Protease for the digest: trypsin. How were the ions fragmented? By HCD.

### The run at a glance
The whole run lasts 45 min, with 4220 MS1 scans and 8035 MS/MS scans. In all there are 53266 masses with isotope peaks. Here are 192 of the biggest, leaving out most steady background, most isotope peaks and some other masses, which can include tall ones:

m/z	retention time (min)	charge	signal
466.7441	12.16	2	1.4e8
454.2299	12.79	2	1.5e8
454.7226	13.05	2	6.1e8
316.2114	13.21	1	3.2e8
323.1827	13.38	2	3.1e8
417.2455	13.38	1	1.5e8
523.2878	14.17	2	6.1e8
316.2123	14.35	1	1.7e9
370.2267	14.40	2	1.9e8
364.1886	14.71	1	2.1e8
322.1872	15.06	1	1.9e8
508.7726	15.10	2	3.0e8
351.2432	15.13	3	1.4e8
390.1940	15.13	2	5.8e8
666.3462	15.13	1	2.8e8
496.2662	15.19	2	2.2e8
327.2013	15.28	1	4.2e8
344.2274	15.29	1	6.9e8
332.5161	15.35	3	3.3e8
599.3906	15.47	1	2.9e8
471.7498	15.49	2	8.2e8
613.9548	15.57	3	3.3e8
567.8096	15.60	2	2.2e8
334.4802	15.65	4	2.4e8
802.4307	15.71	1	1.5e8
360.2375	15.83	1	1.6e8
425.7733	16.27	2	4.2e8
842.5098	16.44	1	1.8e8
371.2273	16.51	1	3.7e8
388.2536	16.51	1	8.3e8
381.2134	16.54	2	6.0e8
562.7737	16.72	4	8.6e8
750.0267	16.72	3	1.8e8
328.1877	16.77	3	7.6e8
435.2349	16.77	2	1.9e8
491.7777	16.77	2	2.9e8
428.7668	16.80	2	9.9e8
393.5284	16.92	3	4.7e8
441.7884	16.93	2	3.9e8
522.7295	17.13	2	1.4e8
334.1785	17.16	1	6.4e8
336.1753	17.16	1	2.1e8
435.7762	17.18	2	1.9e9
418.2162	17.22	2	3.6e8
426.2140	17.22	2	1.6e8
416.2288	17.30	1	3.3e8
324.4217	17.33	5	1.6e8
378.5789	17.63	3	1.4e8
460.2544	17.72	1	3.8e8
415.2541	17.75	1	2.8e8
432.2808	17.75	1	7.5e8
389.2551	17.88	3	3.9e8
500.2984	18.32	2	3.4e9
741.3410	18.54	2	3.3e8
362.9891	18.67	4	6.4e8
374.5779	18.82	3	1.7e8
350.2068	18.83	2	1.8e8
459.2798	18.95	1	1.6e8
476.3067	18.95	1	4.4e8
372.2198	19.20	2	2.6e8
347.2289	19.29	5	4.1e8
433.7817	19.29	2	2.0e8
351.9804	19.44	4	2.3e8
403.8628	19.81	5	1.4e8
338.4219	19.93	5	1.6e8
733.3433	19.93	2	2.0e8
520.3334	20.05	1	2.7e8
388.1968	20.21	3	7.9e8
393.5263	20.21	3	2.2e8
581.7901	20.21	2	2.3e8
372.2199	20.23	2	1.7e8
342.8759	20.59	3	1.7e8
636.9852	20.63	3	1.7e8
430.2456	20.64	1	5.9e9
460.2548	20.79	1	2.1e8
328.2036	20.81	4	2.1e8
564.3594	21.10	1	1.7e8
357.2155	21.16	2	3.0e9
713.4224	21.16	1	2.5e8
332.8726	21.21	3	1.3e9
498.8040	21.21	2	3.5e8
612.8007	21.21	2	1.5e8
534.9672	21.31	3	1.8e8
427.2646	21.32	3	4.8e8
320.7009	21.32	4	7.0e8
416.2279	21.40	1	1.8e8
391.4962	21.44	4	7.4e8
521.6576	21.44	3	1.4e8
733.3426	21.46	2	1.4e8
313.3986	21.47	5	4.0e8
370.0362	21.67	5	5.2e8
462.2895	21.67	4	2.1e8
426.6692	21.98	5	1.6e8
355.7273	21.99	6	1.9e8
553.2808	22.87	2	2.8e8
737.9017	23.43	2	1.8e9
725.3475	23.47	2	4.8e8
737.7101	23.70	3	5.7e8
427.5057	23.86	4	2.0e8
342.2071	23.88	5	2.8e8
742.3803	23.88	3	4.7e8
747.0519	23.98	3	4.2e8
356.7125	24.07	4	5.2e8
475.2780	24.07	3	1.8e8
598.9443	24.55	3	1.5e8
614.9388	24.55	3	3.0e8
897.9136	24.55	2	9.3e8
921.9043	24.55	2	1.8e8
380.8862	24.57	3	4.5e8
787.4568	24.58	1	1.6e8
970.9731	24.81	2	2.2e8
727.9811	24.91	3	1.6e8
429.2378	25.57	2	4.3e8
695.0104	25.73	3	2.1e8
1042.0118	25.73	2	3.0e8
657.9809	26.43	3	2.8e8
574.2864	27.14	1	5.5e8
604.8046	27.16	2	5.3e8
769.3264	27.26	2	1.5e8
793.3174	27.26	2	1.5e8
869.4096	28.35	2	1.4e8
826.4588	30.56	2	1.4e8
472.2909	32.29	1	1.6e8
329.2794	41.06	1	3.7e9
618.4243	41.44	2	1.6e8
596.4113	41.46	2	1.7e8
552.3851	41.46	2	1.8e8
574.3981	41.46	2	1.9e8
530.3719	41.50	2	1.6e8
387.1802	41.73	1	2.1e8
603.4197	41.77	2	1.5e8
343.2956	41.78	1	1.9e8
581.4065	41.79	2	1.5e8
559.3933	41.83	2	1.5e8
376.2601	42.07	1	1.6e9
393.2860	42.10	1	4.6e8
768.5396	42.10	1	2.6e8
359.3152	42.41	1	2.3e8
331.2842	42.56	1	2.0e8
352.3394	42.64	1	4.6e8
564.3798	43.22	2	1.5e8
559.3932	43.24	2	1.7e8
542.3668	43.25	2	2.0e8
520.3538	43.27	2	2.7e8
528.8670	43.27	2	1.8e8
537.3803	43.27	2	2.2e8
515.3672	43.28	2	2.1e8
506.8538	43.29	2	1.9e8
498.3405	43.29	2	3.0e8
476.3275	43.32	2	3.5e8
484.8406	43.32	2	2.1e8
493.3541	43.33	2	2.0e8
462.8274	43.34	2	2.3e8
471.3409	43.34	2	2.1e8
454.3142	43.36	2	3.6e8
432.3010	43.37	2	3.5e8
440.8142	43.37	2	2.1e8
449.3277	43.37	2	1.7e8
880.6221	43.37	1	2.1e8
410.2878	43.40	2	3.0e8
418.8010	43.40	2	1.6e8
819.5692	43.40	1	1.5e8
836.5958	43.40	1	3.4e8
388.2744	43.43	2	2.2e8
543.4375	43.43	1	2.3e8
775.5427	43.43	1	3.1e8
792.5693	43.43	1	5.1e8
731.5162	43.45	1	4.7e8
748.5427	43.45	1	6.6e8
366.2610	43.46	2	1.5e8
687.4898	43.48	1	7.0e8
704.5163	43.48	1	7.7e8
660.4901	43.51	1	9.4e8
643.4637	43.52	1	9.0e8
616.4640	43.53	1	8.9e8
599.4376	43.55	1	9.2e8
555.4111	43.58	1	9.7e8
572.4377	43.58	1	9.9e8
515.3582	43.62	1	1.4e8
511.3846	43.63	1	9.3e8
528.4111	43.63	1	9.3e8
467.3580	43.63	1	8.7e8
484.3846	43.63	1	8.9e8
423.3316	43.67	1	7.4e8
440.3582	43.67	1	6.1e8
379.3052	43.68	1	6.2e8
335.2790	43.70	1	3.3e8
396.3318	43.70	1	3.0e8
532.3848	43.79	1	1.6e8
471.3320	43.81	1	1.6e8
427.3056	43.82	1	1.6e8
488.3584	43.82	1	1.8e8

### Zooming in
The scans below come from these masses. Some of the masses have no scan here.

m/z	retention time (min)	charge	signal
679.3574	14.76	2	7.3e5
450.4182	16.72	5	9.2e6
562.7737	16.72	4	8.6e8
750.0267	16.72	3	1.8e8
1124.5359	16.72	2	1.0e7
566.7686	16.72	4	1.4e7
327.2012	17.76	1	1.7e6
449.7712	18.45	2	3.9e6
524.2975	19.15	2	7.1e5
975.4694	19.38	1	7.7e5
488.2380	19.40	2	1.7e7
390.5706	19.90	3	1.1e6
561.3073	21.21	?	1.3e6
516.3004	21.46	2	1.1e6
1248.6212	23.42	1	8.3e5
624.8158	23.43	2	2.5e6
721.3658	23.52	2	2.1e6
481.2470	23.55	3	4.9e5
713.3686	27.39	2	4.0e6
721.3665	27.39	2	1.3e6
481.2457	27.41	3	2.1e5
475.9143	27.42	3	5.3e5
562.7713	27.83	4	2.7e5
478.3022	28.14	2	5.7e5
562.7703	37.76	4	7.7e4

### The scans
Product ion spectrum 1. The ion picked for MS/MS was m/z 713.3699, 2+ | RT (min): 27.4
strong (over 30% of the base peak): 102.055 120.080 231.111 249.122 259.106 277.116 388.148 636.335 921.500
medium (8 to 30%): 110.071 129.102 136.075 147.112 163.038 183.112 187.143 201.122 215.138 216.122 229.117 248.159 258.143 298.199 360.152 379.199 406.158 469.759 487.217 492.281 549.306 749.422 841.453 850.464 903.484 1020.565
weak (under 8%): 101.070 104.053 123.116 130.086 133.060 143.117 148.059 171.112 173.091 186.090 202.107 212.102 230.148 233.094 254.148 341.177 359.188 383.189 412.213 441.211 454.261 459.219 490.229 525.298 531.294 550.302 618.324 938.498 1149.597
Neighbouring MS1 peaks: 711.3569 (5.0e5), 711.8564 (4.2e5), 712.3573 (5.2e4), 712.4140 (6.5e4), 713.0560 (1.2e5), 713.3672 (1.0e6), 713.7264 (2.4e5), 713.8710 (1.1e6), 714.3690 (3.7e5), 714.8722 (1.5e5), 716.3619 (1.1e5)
Hits:
1. EFEVATISGLMTK, probability 0.99
Peak labels: [(102.055, "a1"), (104.053, "imm. M"), (120.080, "imm. F"), (129.102, "y1-H2O"), (130.086, "y1-NH3"), (143.117, "VA-CO internal"), (147.112, "y1"), (171.112, "VA internal"), (173.091, "AT internal"), (183.112, "IS-H2O internal"), (187.143, "TI-CO internal"), (201.122, "IS internal"), (215.138, "TI internal"), (229.117, "EV internal"), (230.148, "y2-H2O"), (233.094, "MT internal"), (248.159, "y2"), (249.122, "a2"), (258.143, "ISG internal"), (259.106, "b2-H2O"), (277.116, "b2"), (359.188, "TISG internal"), (379.199, "y3"), (388.148, "b3-H2O"), (406.158, "b3"), (487.217, "b4-H2O"), (492.281, "y4"), (531.294, "y5-H2O"), (549.306, "y5"), (618.324, "y6-H2O"), (636.335, "y6"), (749.422, "y7"), (850.464, "y8"), (903.484, "y9-H2O"), (921.500, "y9"), (1020.565, "y10")]

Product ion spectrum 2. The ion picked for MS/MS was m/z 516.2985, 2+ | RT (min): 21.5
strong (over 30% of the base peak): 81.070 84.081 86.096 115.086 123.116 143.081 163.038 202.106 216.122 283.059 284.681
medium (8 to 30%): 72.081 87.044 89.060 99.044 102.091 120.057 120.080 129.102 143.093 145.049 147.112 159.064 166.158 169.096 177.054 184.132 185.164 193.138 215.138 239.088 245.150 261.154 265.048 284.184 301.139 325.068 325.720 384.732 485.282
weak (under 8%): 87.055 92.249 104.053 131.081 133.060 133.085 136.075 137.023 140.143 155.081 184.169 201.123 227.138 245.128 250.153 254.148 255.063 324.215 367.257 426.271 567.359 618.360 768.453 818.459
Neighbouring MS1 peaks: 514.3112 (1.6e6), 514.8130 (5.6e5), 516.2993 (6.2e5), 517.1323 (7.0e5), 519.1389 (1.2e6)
Hits:
1. AAASLMLLNK, probability 0.35
Peak labels: [(84.081, "imm. K-NH3"), (86.096, "imm. L/I"), (87.055, "imm. N"), (104.053, "imm. M"), (115.086, "a2"), (129.102, "y1-H2O"), (143.081, "b2"), (147.112, "y1"), (261.154, "y2"), (618.360, "y5")]

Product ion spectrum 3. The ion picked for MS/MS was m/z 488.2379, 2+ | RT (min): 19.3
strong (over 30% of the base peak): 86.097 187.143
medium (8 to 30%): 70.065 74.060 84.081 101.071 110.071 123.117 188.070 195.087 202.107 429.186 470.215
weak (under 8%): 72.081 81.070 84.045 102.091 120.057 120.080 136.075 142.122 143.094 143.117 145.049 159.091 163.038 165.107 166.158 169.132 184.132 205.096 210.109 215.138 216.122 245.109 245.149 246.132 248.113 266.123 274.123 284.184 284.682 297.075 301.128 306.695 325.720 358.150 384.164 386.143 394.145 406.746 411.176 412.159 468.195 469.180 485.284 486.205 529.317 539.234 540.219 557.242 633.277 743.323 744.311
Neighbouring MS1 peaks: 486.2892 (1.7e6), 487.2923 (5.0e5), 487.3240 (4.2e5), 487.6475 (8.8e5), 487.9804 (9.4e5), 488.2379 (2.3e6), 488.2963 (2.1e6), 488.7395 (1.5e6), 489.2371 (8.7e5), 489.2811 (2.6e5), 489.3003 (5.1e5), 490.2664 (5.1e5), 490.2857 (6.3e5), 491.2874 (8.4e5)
Hits:
1. TIQYHGAW, probability 0.95
Peak labels: [(74.060, "a1"), (84.045, "imm. Q-NH3"), (86.097, "imm. L/I"), (101.071, "imm. Q"), (110.071, "imm. H"), (136.075, "imm. Y"), (159.091, "imm. W"), (187.143, "a2"), (205.096, "y1"), (215.138, "b2"), (266.123, "HGA internal"), (358.150, "YHG internal"), (429.186, "QYH internal"), (470.215, "y4"), (633.277, "y5"), (744.311, "y6-NH3")]

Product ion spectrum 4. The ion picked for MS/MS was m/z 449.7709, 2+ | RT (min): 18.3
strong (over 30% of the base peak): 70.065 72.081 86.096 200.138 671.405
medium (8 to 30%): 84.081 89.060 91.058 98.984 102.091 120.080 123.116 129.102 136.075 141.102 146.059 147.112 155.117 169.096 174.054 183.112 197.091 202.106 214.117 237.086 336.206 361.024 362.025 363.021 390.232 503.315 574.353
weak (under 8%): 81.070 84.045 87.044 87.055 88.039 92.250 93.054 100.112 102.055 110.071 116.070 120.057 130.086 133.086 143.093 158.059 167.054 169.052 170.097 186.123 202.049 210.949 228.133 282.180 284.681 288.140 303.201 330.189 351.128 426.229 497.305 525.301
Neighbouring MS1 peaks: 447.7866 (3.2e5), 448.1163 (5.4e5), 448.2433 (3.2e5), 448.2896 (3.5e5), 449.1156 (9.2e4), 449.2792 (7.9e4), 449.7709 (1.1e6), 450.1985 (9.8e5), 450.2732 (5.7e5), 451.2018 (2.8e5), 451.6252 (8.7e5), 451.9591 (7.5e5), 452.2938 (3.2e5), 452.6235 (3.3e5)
Hits:
1. NIPALSGVK, probability 0.90
Peak labels: [(70.065, "imm. P"), (72.081, "imm. V"), (84.081, "imm. K-NH3"), (86.096, "imm. L/I"), (87.055, "a1"), (129.102, "y1-H2O"), (130.086, "y1-NH3"), (141.102, "PA-CO internal"), (147.112, "y1"), (169.096, "PA internal"), (170.097, "PA internal 13C"), (200.138, "a2"), (228.133, "b2"), (282.180, "IPA internal"), (303.201, "y3"), (336.206, "y7++"), (390.232, "y4"), (426.229, "PALSG internal"), (503.315, "y5"), (525.301, "PALSGV internal"), (574.353, "y6"), (671.405, "y7")]

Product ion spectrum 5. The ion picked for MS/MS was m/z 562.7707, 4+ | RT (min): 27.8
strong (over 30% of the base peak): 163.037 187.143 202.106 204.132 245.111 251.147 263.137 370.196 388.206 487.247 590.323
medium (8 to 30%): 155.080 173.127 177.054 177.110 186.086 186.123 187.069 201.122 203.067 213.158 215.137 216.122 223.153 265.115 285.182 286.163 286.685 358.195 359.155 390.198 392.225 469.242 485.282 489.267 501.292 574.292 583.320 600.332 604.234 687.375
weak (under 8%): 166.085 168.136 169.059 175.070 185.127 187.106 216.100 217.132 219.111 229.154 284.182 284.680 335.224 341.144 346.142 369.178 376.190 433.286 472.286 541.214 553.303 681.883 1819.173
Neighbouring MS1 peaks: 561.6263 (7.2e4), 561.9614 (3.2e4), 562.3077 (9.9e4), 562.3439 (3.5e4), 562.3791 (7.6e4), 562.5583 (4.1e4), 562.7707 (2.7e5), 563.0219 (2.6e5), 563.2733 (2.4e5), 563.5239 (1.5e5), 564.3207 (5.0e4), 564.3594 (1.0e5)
Hits:
1. HLHIVDSDGASDTHYIPGEGK, probability 0.90
Peak labels: [(155.080, "PG internal"), (169.059, "GE-H2O internal"), (175.070, "DS-CO internal"), (186.123, "y2-H2O"), (187.069, "GE internal"), (187.106, "y2-NH3"), (203.067, "DS internal"), (204.132, "y2"), (213.158, "IV internal"), (223.153, "a2"), (251.147, "b2"), (341.144, "PGEG internal"), (358.195, "b6++"), (370.196, "b3-H2O"), (388.206, "b3"), (390.198, "y4"), (469.242, "y5-H2O"), (487.247, "y5"), (501.292, "b4"), (600.332, "y6")]

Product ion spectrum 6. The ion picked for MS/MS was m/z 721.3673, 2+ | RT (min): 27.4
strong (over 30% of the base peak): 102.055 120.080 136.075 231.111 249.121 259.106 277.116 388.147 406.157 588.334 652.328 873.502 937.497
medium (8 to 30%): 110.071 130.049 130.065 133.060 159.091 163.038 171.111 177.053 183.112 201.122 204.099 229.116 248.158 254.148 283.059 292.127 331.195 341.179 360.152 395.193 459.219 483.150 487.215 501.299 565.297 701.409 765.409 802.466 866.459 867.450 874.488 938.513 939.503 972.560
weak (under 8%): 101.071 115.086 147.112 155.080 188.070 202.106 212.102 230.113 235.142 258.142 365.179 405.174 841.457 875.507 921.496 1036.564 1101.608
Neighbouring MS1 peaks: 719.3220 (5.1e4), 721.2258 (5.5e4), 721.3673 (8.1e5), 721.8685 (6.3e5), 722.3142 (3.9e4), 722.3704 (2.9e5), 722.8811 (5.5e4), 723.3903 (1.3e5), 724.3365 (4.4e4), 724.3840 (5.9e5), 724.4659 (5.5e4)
Against scan 1, this peptide measures about 15.99 Da heavier. The peaks in common include that scan's b2, b3, y1 and y2. Moved by the same mass: that scan's y3 to 395.193, y5 to 565.297, y6 to 652.328, y7 to 765.409, y8 to 866.459.
Hits:
1. EFEVATISGLM(+15.99)TK, probability 0.99
Peak labels: [(102.055, "a1"), (120.080, "imm. F"), (147.112, "y1"), (171.111, "VA internal"), (183.112, "IS-H2O internal"), (201.122, "IS internal"), (229.116, "EV internal"), (248.158, "y2"), (249.121, "a2"), (258.142, "ISG internal"), (259.106, "b2-H2O"), (277.116, "b2"), (331.195, "y3-CH4SO"), (388.147, "b3-H2O"), (395.193, "y3"), (405.174, "SGLM(+15.99) internal"), (406.157, "b3"), (487.215, "b4-H2O"), (501.299, "y5-CH4SO"), (565.297, "y5"), (588.334, "y6-CH4SO"), (652.328, "y6"), (701.409, "y7-CH4SO"), (765.409, "y7"), (802.466, "y8-CH4SO"), (866.459, "y8"), (873.502, "y9-CH4SO"), (937.497, "y9"), (972.560, "y10-CH4SO"), (1036.564, "y10"), (1101.608, "y11-CH4SO")]

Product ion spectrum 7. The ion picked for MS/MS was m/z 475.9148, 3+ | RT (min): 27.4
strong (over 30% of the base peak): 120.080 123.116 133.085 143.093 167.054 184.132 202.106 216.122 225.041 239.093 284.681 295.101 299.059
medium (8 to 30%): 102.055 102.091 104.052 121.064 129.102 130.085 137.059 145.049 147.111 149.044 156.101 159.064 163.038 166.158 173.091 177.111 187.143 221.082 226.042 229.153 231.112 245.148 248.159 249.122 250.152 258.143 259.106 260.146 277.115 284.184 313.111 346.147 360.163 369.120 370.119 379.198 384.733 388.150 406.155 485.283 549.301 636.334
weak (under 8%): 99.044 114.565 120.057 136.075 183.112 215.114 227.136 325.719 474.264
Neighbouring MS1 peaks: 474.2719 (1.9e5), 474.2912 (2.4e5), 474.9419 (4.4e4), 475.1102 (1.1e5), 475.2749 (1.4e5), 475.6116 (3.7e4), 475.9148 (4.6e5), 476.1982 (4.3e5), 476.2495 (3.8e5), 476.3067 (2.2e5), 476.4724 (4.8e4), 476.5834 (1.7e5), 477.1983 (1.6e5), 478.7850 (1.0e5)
The same neutral mass as scan 1, at another charge and at about the same time. Shared peaks include that scan's b2, b3, y1, y2, y3, y5 and y6.
Hits:
1. EFEVATISGLMTK, probability 0.95
Peak labels: [(102.055, "a1"), (104.052, "imm. M"), (120.080, "imm. F"), (129.102, "y1-H2O"), (130.085, "y1-NH3"), (147.111, "y1"), (248.159, "y2"), (249.122, "a2"), (259.106, "b2-H2O"), (277.115, "b2"), (379.198, "y3"), (388.150, "b3-H2O"), (406.155, "b3"), (474.264, "y4-H2O"), (549.301, "y5"), (636.334, "y6")]

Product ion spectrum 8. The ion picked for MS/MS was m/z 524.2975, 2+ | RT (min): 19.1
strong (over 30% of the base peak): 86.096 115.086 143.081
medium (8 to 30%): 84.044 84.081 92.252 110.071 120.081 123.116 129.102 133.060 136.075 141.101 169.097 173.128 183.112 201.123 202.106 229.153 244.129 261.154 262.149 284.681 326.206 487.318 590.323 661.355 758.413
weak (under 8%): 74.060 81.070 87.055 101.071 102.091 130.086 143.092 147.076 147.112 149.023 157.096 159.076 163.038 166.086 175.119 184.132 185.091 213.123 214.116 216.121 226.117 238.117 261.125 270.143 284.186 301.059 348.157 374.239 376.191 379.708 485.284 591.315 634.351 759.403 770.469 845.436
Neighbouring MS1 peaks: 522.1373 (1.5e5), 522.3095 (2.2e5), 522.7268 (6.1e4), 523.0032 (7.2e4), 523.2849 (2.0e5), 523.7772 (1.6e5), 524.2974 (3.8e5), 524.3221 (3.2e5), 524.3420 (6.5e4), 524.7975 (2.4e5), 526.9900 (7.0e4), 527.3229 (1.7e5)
Hits:
1. AAASLM(+15.99)LLNK, probability 0.99
Peak labels: [(84.081, "imm. K-NH3"), (86.096, "imm. L/I"), (87.055, "imm. N"), (115.086, "a2"), (129.102, "y1-H2O"), (130.086, "y1-NH3"), (143.081, "b2"), (147.112, "y1"), (214.116, "b3"), (244.129, "y2-NH3"), (261.154, "y2"), (348.157, "SLM(+15.99) internal"), (374.239, "y3"), (487.318, "y4"), (634.351, "y5"), (770.469, "y7-CH4SO")]

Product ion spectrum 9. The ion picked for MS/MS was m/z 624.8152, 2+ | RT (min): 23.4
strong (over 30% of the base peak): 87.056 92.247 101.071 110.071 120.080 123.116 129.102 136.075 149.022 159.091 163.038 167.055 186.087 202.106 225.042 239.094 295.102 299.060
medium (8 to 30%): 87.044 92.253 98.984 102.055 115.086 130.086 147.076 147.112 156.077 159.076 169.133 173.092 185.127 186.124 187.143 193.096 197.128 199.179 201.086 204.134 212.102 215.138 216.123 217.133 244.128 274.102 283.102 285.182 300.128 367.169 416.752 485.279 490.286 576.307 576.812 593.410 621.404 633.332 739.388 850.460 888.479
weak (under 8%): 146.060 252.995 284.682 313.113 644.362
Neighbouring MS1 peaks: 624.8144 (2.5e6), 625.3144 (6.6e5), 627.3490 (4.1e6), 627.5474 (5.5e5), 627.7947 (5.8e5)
Hits:
1. TGDSPFAANALGK, probability 0.85
Peak labels: [(87.056, "imm. N"), (120.080, "imm. F"), (129.102, "y1-H2O"), (130.086, "y1-NH3"), (147.112, "y1"), (159.076, "b2"), (186.124, "y2-H2O"), (204.134, "y2"), (274.102, "b3")]

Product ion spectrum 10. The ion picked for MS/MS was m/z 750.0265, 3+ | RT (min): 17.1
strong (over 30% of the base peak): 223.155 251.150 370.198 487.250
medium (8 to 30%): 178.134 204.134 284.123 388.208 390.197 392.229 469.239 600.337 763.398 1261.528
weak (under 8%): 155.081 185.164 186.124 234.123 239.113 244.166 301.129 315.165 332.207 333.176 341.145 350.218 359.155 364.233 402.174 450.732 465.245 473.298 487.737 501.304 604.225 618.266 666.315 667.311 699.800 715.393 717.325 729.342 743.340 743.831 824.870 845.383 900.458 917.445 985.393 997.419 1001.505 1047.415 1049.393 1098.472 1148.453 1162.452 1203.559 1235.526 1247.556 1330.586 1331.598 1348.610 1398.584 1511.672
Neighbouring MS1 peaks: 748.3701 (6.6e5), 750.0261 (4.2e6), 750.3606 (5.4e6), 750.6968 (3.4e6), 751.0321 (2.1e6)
The same neutral mass as scan 5, in a different charge state, but 11 min earlier. Shared peaks include scan 5's b2, b3, y2, y4, y5 and y6.
Hits:
1. HLHIVDSDGASDTHYIPGEGK, probability 0.99
Peak labels: [(155.081, "PG internal"), (186.124, "y2-H2O"), (204.134, "y2"), (223.155, "a2"), (239.113, "TH internal"), (251.150, "b2"), (284.123, "PGE internal"), (301.129, "HY internal"), (315.165, "y3-H2O"), (333.176, "y3"), (341.145, "PGEG internal"), (350.218, "HIV internal"), (364.233, "LHI internal"), (370.198, "b3-H2O"), (388.208, "b3"), (390.197, "y4"), (402.174, "THY internal"), (450.732, "y8++"), (465.245, "HIVD internal"), (469.239, "y5-H2O"), (487.250, "y5"), (487.737, "b9++"), (600.337, "y6"), (666.315, "y13++"), (715.393, "b6"), (743.340, "b14++"), (763.398, "y7"), (824.870, "b15++"), (900.458, "y8"), (917.445, "b8"), (1001.505, "y9"), (1203.559, "y11"), (1247.556, "b12"), (1348.610, "b13")]

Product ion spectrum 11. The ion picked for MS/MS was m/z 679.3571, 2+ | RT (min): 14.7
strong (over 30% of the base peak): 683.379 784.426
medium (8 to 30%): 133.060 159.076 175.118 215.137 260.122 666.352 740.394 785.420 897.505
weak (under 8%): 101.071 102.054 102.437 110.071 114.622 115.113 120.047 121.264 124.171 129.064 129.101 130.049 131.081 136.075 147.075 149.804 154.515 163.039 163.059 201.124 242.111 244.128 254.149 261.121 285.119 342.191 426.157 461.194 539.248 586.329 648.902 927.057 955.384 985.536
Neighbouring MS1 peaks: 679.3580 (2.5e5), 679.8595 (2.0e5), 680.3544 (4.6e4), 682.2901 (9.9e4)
Hits:
1. SATNSITPPSQVR, probability 0.99
Peak labels: [(101.071, "imm. Q"), (131.081, "a2"), (159.076, "b2"), (175.118, "y1"), (201.124, "SI internal"), (215.137, "IT internal"), (242.111, "b3-H2O"), (260.122, "b3"), (342.191, "y6++"), (461.194, "b5"), (586.329, "y5"), (666.352, "y6-NH3"), (683.379, "y6"), (784.426, "y7"), (897.505, "y8")]

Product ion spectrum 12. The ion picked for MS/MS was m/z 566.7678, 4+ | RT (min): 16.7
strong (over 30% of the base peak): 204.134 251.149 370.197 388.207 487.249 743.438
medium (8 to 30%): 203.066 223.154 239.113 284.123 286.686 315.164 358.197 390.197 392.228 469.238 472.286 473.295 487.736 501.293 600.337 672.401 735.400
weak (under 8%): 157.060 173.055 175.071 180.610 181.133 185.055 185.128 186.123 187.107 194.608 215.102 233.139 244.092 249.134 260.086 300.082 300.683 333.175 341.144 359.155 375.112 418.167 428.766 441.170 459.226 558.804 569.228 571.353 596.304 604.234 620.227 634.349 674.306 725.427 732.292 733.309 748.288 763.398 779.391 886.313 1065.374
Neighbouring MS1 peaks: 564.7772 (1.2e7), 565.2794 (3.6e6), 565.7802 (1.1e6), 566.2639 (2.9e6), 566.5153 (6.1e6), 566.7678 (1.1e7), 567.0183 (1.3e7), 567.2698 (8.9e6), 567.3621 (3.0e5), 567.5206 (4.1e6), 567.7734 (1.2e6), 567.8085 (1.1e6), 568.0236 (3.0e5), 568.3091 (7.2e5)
Compared with scan 10, the neutral mass is about 15.98 Da heavier. The peaks in common include scan 10's b3, b9++, y2, y3, y4, y5, y6 and y7. Shifted by that mass, divided by the ion's charge: scan 10's y13++ to 674.306.
Hits:
1. HLHIVDSDGASDTH(+15.99)YIPGEGK, probability 0.65
Peak labels: [(173.055, "DG internal"), (175.071, "DS-CO internal"), (185.055, "DS-H2O internal"), (186.123, "y2-H2O"), (187.107, "y2-NH3"), (194.608, "b3++"), (203.066, "DS internal"), (204.134, "y2"), (215.102, "VD internal"), (223.154, "a2"), (233.139, "b2-H2O"), (244.092, "DGA internal"), (251.149, "b2"), (260.086, "SDG internal"), (284.123, "PGE internal"), (300.683, "b5++"), (315.164, "y3-H2O"), (333.175, "y3"), (341.144, "PGEG internal"), (358.197, "b6++"), (370.197, "b3-H2O"), (375.112, "DSDG internal"), (388.207, "b3"), (390.197, "y4"), (418.167, "TH(+15.99)Y internal"), (459.226, "b8++"), (469.238, "y5-H2O"), (473.295, "a4"), (487.249, "y5"), (487.736, "b9++"), (501.293, "b4"), (600.337, "y6"), (674.306, "y13++"), (763.398, "y7")]

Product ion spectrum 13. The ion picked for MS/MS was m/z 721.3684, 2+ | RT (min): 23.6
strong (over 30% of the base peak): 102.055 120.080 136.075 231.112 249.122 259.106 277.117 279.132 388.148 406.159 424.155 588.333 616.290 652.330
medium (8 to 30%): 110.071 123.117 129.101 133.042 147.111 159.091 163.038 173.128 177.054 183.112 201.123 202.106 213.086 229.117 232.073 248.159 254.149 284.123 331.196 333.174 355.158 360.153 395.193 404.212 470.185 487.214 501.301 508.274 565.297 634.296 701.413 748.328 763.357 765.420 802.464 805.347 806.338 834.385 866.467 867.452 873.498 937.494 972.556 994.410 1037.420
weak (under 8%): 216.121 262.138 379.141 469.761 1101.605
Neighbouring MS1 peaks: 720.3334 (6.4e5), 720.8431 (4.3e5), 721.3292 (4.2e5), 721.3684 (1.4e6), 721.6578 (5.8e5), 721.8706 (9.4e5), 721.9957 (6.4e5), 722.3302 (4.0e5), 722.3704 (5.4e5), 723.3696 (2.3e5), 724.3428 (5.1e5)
Same precursor as scan 6, but 4 min earlier. Recurring here: scan 6's y1, y2, y3, y5, y6, y7, y8 and y9.
Hits:
1. EFEVATISGLM(+15.99)TK, probability 0.99
Peak labels: [(102.055, "a1"), (120.080, "imm. F"), (129.101, "y1-H2O"), (147.111, "y1"), (173.128, "IS-CO internal"), (183.112, "IS-H2O internal"), (201.123, "IS internal"), (229.117, "EV internal"), (248.159, "y2"), (249.122, "a2"), (259.106, "b2-H2O"), (277.117, "b2"), (331.196, "y3-CH4SO"), (388.148, "b3-H2O"), (395.193, "y3"), (406.159, "b3"), (487.214, "b4-H2O"), (501.301, "y5-CH4SO"), (508.274, "y4"), (565.297, "y5"), (588.333, "y6-CH4SO"), (652.330, "y6"), (701.413, "y7-CH4SO"), (765.420, "y7"), (802.464, "y8-CH4SO"), (866.467, "y8"), (873.498, "y9-CH4SO"), (937.494, "y9"), (1101.605, "y11-CH4SO")]

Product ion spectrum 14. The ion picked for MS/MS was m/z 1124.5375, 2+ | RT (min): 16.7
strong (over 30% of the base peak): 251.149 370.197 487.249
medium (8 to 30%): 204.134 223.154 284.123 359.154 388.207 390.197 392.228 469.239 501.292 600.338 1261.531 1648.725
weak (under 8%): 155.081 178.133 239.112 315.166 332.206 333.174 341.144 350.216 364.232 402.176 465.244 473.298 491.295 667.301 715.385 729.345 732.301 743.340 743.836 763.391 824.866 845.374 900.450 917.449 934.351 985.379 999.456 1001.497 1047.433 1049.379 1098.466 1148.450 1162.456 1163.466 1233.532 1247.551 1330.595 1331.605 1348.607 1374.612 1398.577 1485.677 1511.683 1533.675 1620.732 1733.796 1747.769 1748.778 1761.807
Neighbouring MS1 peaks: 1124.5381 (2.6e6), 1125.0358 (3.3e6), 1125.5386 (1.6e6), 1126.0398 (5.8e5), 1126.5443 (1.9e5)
Same neutral mass as scan 10, at another charge and at about the same time. Shared peaks include scan 10's y2, y3, y4, y5, y6, y7, y8 and y9.
Hits:
1. HLHIVDSDGASDTHYIPGEGK, probability 0.98
Peak labels: [(155.081, "PG internal"), (204.134, "y2"), (223.154, "a2"), (239.112, "TH internal"), (251.149, "b2"), (284.123, "PGE internal"), (315.166, "y3-H2O"), (333.174, "y3"), (341.144, "PGEG internal"), (350.216, "HIV internal"), (364.232, "LHI internal"), (370.197, "b3-H2O"), (388.207, "b3"), (390.197, "y4"), (402.176, "THY internal"), (465.244, "HIVD internal"), (469.239, "y5-H2O"), (473.298, "a4"), (487.249, "y5"), (501.292, "b4"), (600.338, "y6"), (715.385, "b6"), (743.340, "b14++"), (743.836, "b14++ 13C"), (763.391, "y7"), (824.866, "b15++"), (900.450, "y8"), (917.449, "b8"), (999.456, "y19++"), (1001.497, "y9"), (1247.551, "b12"), (1330.595, "b13-H2O"), (1331.605, "y13"), (1348.607, "b13"), (1485.677, "b14"), (1533.675, "y15"), (1620.732, "a15"), (1648.725, "b15"), (1747.769, "y17"), (1748.778, "y17 13C"), (1761.807, "b16")]

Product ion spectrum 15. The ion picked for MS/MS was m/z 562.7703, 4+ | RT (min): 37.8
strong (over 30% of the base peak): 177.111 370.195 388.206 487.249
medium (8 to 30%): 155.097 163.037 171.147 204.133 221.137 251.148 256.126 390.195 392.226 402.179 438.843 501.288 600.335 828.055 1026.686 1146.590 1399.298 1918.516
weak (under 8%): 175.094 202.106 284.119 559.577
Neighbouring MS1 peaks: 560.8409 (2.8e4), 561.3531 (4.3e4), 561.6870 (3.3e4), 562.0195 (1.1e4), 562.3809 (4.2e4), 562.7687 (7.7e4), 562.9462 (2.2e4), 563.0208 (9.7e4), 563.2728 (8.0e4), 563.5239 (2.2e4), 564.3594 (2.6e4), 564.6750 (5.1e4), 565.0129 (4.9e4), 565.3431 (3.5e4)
Same precursor as scan 5, but 10 min later. Recurring here: that scan's b2, b3, b4, y2, y4, y5 and y6.
Hits:
1. HLHIVDSDGASDTHYIPGEGK, probability 0.90
Peak labels: [(204.133, "y2"), (251.148, "b2"), (370.195, "b3-H2O"), (388.206, "b3"), (390.195, "y4"), (487.249, "y5"), (501.288, "b4"), (600.335, "y6")]

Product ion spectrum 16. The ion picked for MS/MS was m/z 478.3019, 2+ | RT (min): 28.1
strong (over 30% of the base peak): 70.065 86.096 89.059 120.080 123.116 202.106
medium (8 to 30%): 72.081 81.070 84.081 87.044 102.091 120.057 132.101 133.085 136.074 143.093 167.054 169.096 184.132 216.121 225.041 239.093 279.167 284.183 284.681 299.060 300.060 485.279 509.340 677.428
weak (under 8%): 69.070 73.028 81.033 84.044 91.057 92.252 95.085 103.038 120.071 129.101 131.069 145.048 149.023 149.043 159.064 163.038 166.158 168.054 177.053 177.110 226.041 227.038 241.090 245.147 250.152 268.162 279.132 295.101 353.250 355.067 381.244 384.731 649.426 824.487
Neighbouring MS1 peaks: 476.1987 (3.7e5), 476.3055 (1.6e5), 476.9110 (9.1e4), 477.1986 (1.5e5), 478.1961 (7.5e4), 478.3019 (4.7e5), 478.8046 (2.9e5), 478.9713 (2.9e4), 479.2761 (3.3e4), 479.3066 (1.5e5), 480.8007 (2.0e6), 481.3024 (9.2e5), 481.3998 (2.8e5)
Hits: no peptide assigned

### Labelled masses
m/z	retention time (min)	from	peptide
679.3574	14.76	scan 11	SATNSITPPSQVR
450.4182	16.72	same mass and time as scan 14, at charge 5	HLHIVDSDGASDTHYIPGEGK
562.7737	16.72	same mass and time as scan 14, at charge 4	HLHIVDSDGASDTHYIPGEGK
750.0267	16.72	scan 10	HLHIVDSDGASDTHYIPGEGK
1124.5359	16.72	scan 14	HLHIVDSDGASDTHYIPGEGK
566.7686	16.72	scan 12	HLHIVDSDGASDTH(+15.99)YIPGEGK (uncertain)
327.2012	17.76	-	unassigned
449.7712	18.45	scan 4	NIPALSGVK
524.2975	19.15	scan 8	AAASLM(+15.99)LLNK
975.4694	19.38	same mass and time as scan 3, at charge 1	TIQYHGAW
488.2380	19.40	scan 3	TIQYHGAW
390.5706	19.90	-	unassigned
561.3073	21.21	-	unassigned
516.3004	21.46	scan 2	AAASLMLLNK (only a guess)
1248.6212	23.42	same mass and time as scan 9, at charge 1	TGDSPFAANALGK
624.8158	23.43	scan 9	TGDSPFAANALGK
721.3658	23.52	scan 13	EFEVATISGLM(+15.99)TK
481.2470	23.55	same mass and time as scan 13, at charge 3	EFEVATISGLM(+15.99)TK
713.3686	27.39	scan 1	EFEVATISGLMTK
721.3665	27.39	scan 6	EFEVATISGLM(+15.99)TK
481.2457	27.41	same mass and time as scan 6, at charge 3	EFEVATISGLM(+15.99)TK
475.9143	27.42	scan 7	EFEVATISGLMTK
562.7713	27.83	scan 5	HLHIVDSDGASDTHYIPGEGK
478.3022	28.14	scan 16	unassigned
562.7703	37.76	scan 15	HLHIVDSDGASDTHYIPGEGK